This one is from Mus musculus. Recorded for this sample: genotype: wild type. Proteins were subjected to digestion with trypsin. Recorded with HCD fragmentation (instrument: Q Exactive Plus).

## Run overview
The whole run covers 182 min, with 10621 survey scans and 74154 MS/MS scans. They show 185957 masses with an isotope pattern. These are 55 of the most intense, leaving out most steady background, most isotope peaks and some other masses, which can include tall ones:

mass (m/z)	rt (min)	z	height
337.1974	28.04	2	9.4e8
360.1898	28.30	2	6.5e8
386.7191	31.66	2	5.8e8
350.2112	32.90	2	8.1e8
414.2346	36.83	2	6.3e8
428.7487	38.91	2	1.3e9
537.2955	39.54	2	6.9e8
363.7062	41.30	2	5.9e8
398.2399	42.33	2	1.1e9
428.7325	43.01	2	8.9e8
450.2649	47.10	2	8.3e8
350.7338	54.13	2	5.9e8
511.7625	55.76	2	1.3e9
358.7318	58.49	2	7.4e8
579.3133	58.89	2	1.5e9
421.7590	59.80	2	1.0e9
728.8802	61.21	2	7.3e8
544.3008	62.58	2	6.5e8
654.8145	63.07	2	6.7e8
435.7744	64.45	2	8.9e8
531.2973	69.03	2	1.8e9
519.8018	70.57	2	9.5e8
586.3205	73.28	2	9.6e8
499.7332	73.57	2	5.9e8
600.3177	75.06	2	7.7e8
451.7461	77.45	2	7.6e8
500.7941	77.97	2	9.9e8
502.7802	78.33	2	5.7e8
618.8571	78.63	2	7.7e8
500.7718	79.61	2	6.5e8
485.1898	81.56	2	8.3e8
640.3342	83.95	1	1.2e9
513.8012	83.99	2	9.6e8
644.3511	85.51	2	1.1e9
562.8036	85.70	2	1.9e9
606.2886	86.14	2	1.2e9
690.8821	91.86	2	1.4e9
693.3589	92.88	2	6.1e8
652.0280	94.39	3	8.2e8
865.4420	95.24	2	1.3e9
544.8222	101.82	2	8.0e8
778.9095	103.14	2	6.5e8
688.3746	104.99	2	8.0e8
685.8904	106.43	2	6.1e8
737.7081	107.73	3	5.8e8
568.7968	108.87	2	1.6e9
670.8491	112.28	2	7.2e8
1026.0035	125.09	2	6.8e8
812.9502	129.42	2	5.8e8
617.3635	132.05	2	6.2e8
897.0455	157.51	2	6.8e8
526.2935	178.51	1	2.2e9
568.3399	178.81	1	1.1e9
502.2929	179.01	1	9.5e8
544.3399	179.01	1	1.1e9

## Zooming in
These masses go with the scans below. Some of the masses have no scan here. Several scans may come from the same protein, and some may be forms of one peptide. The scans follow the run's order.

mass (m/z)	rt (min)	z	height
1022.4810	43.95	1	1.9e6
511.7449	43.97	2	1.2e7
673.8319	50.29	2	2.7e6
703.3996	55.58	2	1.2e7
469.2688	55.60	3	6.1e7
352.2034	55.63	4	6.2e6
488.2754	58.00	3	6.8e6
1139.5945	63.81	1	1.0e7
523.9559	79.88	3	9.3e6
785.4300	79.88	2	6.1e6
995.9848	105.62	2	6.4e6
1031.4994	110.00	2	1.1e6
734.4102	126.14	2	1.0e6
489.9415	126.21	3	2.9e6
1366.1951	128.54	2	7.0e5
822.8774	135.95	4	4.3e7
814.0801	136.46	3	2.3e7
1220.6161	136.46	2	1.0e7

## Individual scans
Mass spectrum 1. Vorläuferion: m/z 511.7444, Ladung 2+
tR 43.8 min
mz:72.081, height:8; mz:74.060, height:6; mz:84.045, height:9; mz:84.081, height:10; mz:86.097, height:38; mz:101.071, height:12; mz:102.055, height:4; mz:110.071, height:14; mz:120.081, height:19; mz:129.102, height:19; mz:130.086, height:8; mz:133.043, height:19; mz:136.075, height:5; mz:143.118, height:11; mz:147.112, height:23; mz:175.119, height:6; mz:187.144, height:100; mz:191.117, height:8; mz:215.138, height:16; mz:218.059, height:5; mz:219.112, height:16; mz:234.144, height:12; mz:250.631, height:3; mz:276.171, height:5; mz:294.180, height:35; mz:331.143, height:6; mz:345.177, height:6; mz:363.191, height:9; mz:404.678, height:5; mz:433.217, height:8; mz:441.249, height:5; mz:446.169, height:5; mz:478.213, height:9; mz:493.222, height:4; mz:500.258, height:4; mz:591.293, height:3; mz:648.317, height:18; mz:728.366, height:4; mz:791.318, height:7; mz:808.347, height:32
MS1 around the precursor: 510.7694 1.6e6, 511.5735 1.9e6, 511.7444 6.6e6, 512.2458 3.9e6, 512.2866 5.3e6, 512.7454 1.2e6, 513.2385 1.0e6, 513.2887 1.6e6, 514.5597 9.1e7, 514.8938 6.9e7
Identified fragments:
147.11	y1
234.14	y2
478.21	y4
591.29	y5
648.32	y6
808.35	y7
404.68	y7++
215.14	b2
129.10	y1-H2O
130.09	y1-NH3
345.18	y3-H2O
791.32	y7-NH3
74.06	a1
187.14	a2
218.06	internal-C[Carbamidomethyl]G
331.14	internal-LC[Carbamidomethyl]G
446.17	internal-C[Carbamidomethyl]GLD
84.05	E-H2O immonium
84.08	K-NH3 immonium
86.10	L/I immonium
102.06	E immonium
133.04	C(cam) immonium
Interpretation: TLC[Carbamidomethyl]GLDESK 0.99

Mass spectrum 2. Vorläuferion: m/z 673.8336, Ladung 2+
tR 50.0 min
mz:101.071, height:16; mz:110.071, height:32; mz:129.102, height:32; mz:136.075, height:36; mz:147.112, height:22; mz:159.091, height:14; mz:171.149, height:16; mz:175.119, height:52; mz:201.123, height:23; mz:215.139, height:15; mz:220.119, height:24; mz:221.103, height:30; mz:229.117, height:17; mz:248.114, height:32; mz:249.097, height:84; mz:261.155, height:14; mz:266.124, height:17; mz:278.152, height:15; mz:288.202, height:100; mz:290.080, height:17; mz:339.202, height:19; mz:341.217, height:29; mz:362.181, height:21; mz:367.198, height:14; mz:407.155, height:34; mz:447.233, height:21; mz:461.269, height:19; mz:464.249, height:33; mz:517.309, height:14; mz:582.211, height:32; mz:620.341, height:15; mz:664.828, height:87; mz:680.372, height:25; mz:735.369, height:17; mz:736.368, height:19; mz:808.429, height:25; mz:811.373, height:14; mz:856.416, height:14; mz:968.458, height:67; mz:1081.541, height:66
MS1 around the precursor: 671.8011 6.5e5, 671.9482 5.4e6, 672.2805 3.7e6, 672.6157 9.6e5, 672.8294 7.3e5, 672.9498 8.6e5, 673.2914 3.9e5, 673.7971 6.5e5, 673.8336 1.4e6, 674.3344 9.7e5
Identified fragments:
175.12	y1
288.20	y2
517.31	y4
680.37	y5
808.43	y6
968.46	y7
1081.54	y8
266.12	b2
248.11	b2-H2O
249.10	b2-NH3
362.18	b3-NH3
101.07	a1
664.83	p-H2O++
110.07	H immonium
136.08	Y immonium
Interpretation: QHLC[Carbamidomethyl]QYTQLR 0.99

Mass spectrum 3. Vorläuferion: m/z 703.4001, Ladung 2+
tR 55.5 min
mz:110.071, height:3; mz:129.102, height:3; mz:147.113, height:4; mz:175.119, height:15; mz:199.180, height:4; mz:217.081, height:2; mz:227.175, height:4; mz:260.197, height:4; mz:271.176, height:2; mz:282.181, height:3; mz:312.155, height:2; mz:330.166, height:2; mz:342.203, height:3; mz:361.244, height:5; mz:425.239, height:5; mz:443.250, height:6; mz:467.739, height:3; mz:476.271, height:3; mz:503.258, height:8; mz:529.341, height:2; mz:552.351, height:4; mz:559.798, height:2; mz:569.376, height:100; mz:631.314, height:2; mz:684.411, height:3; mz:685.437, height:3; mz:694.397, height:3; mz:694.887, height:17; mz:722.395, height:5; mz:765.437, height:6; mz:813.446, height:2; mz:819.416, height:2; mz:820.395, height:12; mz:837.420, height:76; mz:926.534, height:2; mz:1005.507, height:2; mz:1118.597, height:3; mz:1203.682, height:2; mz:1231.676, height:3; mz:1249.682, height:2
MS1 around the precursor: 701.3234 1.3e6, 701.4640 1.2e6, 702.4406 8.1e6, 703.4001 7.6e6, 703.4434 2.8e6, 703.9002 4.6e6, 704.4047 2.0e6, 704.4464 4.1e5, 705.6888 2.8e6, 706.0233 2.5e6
Identified fragments:
175.12	y1
569.38	y5
684.41	y6
813.45	y7
926.53	y8
1249.68	y11
722.40	b6
837.42	b7
467.74	b8++
1005.51	b9
503.26	b9++
1118.60	b10
559.80	b10++
1231.68	b11
271.18	y2-NH3
552.35	y5-NH3
819.42	b7-H2O
820.40	b7-NH3
1203.68	a11
694.40	p-H2O++
694.89	p-NH3++
199.18	internal-LI-CO
227.18	internal-LI
282.18	internal-PAL
110.07	H immonium
Interpretation: RVSHIEDPALIR 0.99

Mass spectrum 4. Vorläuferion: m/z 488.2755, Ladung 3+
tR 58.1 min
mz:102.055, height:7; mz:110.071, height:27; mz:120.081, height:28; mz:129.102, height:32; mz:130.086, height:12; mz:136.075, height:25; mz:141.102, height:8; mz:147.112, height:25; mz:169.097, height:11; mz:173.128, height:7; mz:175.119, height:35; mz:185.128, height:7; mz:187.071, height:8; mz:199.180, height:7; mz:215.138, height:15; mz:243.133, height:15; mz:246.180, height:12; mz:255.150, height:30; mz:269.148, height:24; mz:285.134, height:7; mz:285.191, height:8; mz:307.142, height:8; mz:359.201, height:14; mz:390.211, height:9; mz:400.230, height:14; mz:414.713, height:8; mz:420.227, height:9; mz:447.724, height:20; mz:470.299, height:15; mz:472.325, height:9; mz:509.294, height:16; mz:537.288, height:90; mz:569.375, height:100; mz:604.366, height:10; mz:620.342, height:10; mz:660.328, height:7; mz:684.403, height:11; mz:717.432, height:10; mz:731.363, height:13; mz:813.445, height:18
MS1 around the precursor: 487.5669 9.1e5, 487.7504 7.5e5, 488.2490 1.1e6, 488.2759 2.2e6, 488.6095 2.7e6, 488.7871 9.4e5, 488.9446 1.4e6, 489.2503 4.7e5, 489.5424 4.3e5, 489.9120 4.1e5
Against scan 3, the neutral mass is about 57.02 Da heavier. The peaks in common include scan 3's y1, y5, y6 and y7.
Identified fragments:
175.12	y1
472.33	y4
569.38	y5
285.19	y5++
684.40	y6
813.45	y7
400.23	b3
537.29	b4
269.15	b4++
390.21	b6++
447.72	b7++
509.29	a4
141.10	internal-PA-CO
169.10	internal-PA
185.13	internal-AL
215.14	internal-IE-CO
243.13	internal-IE
102.06	E immonium
110.07	H immonium
Interpretation: [Carbamidomethyl]-RVSHIEDPALIR 0.70

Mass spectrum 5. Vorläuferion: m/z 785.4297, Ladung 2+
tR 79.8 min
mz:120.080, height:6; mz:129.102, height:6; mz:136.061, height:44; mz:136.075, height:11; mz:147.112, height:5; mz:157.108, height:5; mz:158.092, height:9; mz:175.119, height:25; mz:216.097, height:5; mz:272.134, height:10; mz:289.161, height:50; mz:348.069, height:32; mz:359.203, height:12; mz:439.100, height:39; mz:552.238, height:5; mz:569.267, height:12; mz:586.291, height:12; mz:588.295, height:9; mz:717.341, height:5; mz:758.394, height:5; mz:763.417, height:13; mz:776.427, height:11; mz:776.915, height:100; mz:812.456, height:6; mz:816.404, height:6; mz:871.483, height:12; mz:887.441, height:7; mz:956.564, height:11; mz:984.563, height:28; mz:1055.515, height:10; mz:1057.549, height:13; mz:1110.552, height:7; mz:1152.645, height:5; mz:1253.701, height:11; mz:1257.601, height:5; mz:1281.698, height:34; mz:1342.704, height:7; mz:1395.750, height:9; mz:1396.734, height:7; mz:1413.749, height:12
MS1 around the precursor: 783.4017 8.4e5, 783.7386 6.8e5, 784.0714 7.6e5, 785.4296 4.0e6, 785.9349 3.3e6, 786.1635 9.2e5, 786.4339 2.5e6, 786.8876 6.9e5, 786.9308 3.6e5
Identified fragments:
175.12	y1
289.16	y2
586.29	y5
812.46	y7
1342.70	y12
1413.75	y13
758.39	b7
871.48	b8
984.56	b9
1152.65	b11
1281.70	b12
1395.75	b13
157.11	y1-H2O
158.09	y1-NH3
272.13	y2-NH3
569.27	y5-NH3
1396.73	y13-NH3
956.56	a9
1253.70	a12
776.43	p-H2O++
776.92	p-NH3++
Interpretation: RAGVTC[Carbamidomethyl]IILPAENR 0.99

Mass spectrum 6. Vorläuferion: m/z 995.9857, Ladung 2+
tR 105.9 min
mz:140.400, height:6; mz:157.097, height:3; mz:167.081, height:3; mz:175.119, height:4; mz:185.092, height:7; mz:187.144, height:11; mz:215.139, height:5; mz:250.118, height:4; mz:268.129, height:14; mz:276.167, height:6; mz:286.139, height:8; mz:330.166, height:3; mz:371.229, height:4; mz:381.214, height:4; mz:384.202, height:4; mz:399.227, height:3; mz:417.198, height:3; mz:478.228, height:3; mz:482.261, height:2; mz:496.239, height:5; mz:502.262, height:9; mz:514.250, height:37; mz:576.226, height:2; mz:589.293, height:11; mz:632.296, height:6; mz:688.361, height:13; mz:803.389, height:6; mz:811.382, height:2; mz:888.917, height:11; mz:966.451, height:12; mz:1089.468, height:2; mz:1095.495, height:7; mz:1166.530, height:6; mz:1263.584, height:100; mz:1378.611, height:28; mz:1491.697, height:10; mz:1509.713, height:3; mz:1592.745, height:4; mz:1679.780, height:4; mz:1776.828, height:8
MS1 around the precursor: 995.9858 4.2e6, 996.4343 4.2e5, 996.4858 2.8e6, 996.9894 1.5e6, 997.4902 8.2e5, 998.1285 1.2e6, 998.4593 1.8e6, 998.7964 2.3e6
Identified fragments:
175.12	y1
276.17	y2
502.26	y4
589.29	y5
688.36	y6
803.39	y7
966.45	y8
1095.50	y9
1166.53	y10
1263.58	y11
632.30	y11++
1378.61	y12
1491.70	y13
1592.75	y14
1679.78	y15
1776.83	y16
888.92	y16++
215.14	b2
399.23	b4
381.21	b4-H2O
482.26	b5-H2O
187.14	a2
371.23	a4
157.10	internal-PS-CO
167.08	internal-PS-H2O
185.09	internal-PS
268.13	internal-PST-H2O
286.14	internal-PST
330.17	internal-TLD
417.20	internal-STLD
514.25	internal-PSTLD
576.23	internal-PAEYD
Interpretation: TLPSTLDPAEYDVSPETR 0.99

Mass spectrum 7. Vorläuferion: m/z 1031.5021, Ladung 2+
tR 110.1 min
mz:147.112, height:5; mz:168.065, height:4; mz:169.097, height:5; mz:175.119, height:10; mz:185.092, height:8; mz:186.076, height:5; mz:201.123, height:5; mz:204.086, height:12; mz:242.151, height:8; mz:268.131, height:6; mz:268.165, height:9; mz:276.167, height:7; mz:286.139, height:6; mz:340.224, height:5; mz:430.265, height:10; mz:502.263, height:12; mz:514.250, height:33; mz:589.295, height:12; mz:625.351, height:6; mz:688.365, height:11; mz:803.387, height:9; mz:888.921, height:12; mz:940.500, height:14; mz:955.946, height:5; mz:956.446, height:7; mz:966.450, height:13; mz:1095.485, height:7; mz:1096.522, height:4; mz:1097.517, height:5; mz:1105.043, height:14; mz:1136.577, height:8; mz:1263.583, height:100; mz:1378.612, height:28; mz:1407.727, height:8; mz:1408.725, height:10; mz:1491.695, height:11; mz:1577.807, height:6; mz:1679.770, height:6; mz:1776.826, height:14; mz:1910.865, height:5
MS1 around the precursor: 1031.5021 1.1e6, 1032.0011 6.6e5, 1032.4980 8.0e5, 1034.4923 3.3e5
Compared with scan 6, the neutral mass is about 71.03 Da heavier. The peaks in common include scan 6's y8, y9, y11, y12, y13, y15, y16 and y16++.
Identified fragments:
175.12	y1
276.17	y2
502.26	y4
589.30	y5
688.37	y6
803.39	y7
966.45	y8
1095.49	y9
1263.58	y11
1378.61	y12
1491.70	y13
1679.77	y15
1776.83	y16
888.92	y16++
268.17	b3-H2O
169.10	internal-PA
185.09	internal-PS
268.13	internal-PST-H2O
286.14	internal-PST
514.25	internal-PSTLD
Interpretation: ATLPSTLDPAEYDVSPETR 0.99

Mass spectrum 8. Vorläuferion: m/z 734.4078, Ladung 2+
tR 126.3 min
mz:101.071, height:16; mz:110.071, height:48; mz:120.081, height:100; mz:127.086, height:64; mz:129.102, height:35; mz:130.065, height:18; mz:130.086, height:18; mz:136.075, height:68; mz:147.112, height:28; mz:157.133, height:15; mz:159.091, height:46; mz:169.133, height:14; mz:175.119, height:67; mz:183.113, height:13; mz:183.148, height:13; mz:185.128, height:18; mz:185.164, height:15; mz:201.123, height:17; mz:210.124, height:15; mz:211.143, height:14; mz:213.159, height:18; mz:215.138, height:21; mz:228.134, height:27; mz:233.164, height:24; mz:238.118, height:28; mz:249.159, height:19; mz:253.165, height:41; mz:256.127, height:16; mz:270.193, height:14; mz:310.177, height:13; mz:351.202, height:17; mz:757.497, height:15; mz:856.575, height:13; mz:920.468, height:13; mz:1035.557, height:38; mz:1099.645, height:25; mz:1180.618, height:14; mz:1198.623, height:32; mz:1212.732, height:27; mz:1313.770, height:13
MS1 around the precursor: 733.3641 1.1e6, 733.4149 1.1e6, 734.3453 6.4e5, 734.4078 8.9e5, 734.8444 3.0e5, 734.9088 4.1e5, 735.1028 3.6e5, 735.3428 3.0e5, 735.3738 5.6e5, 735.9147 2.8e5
Identified fragments:
175.12	y1
1035.56	y8
1198.62	y9
270.19	b2
920.47	b7
1180.62	b9
253.17	b2-NH3
120.08	F immonium
136.08	Y immonium
Interpretation: IRYPENFFLLR 0.99

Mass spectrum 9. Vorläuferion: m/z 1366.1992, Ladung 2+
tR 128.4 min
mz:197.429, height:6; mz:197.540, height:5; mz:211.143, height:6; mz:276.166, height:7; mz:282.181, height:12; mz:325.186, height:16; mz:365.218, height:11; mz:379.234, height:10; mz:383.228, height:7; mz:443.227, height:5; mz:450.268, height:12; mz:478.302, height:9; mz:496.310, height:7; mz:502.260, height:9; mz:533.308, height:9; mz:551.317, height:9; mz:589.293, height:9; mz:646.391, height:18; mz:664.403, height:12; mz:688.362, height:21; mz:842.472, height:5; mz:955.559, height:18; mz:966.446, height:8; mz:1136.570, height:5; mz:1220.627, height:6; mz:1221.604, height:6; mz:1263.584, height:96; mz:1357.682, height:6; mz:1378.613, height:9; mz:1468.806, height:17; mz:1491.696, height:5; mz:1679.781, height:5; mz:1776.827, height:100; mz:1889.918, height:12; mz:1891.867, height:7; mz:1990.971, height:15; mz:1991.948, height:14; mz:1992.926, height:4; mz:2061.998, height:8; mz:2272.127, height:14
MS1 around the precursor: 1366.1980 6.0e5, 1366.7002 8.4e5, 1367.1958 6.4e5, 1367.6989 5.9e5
Compared with scan 7, this peptide measures about 669.39 Da heavier. The peaks in common include that scan's y5, y6, y8, y11, y12, y13, y15 and y16.
Identified fragments:
276.17	y2
502.26	y4
589.29	y5
688.36	y6
966.45	y8
1263.58	y11
1378.61	y12
1491.70	y13
1679.78	y15
1776.83	y16
1889.92	y17
1990.97	y18
2062.00	y19
2272.13	y21
1136.57	y21++
1220.63	y23++
842.47	b8
955.56	b9
1468.81	b14
443.23	b4-NH3
1357.68	p-NH3++
211.14	internal-PL
282.18	internal-APL
379.23	internal-PAPL
383.23	internal-PLAT
450.27	internal-PAPLA
496.31	internal-PLATL
551.32	internal-PAPLAT
Interpretation: YKPAPLATLPSTLDPAEYDVSPETR 0.99

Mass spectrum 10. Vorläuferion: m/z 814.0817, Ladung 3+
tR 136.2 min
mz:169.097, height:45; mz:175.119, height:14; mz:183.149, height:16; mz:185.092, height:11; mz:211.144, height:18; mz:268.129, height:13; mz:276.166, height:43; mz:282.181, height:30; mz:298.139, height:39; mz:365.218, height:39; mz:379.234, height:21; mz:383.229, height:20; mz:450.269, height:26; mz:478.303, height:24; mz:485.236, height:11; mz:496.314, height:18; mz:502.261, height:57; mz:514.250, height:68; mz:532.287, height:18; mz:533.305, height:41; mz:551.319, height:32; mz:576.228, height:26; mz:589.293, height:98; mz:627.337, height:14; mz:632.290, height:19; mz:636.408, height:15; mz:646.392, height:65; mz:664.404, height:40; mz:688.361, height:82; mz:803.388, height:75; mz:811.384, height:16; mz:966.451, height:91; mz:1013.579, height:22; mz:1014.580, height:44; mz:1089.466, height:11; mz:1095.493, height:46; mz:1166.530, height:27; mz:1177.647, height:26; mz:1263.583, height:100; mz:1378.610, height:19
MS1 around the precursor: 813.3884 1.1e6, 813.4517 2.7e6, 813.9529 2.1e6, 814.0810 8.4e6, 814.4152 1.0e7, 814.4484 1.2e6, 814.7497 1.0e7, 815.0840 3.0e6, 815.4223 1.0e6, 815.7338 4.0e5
Compared with scan 9, this peptide measures about 291.16 Da lighter. Shared peaks include that scan's y2, y4, y5, y6, y8, y11 and y12. Shifted by that mass: scan 9's b8 to 551.32 (b6 here), b9 to 664.40 (b7 here), b14 to 1177.65 (b12 here).
Identified fragments:
175.12	y1
276.17	y2
502.26	y4
589.29	y5
688.36	y6
803.39	y7
966.45	y8
1095.49	y9
1166.53	y10
1263.58	y11
632.29	y11++
1378.61	y12
169.10	b2
379.23	b4
450.27	b5
551.32	b6
664.40	b7
1177.65	b12
485.24	y4-NH3
533.31	b6-H2O
646.39	b7-H2O
636.41	a7
183.15	internal-PL-CO
185.09	internal-PS
211.14	internal-PL
282.18	internal-APL
298.14	internal-PAE
383.23	internal-PLAT
496.31	internal-PLATL
514.25	internal-PSTLD
576.23	internal-PAEYD
Interpretation: PAPLATLPSTLDPAEYDVSPETR 0.99

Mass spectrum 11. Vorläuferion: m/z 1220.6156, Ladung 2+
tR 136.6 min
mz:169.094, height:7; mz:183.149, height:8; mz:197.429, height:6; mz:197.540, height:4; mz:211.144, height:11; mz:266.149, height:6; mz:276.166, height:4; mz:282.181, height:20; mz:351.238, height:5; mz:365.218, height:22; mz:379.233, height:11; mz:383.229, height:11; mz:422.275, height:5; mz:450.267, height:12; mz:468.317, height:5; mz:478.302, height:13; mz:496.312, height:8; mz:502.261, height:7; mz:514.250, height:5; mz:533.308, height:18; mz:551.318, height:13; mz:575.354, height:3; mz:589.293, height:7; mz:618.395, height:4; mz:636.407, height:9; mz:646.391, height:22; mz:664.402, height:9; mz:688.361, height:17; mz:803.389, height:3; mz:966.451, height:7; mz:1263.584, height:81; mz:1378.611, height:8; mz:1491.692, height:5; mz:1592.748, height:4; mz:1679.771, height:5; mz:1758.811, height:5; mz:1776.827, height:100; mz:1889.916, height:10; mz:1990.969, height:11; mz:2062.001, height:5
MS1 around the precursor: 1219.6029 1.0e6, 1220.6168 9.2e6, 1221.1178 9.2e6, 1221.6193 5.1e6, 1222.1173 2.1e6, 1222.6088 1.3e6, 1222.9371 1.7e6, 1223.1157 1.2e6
The same neutral mass as scan 10, in a different charge state and at about the same time. Recurring here: that scan's y2, y4, y5, y6, y7, y8, y11 and y12.
Identified fragments:
276.17	y2
502.26	y4
589.29	y5
688.36	y6
803.39	y7
966.45	y8
1263.58	y11
1378.61	y12
1491.69	y13
1592.75	y14
1679.77	y15
1776.83	y16
1889.92	y17
1990.97	y18
2062.00	y19
169.09	b2
266.15	b3
379.23	b4
450.27	b5
551.32	b6
664.40	b7
1758.81	y16-H2O
533.31	b6-H2O
646.39	b7-H2O
351.24	a4
422.28	a5
636.41	a7
183.15	internal-PL-CO
211.14	internal-PL
282.18	internal-APL
383.23	internal-PLAT
496.31	internal-PLATL
514.25	internal-PSTLD
Interpretation: PAPLATLPSTLDPAEYDVSPETR 0.99

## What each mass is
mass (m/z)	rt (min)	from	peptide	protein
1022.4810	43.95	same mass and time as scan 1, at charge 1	TLC[Carbamidomethyl]GLDESK	Lonp1
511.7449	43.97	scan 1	TLC[Carbamidomethyl]GLDESK	Lonp1
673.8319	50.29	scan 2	QHLC[Carbamidomethyl]QYTQLR	Gas7
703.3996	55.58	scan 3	RVSHIEDPALIR	Ndufb4
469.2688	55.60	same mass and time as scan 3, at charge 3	RVSHIEDPALIR	Ndufb4
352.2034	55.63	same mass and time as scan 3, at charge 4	RVSHIEDPALIR	Ndufb4
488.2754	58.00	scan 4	[Carbamidomethyl]-RVSHIEDPALIR (uncertain)	Ndufb4, if the peptide is right
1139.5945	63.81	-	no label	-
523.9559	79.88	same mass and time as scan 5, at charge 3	RAGVTC[Carbamidomethyl]IILPAENR	Lonp1
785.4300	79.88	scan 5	RAGVTC[Carbamidomethyl]IILPAENR	Lonp1
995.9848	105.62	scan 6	TLPSTLDPAEYDVSPETR	Ndufb4
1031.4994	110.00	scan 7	ATLPSTLDPAEYDVSPETR	Ndufb4
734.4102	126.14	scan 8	IRYPENFFLLR	Ppp1ca
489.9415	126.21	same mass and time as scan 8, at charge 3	IRYPENFFLLR	Ppp1ca
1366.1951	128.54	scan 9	YKPAPLATLPSTLDPAEYDVSPETR	Ndufb4
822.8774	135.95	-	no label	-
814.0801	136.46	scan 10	PAPLATLPSTLDPAEYDVSPETR	Ndufb4
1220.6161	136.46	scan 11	PAPLATLPSTLDPAEYDVSPETR	Ndufb4

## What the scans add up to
- Scans 1 and 5: 2 peptides of Lon protease homolog, mitochondrial (Lonp1, Q8CGK3). These scans cover residues 669-677 and 893-906 of its 949 residues.
- Scans 3, 6, 7, 9, 10 and 11: 5 peptides of NADH dehydrogenase [ubiquinone] 1 beta subcomplex subunit 4 (Ndufb4, Q9CQC7). These scans cover residues 6-30 and 56-67 of its 129 residues. Scan 4 may belong here too.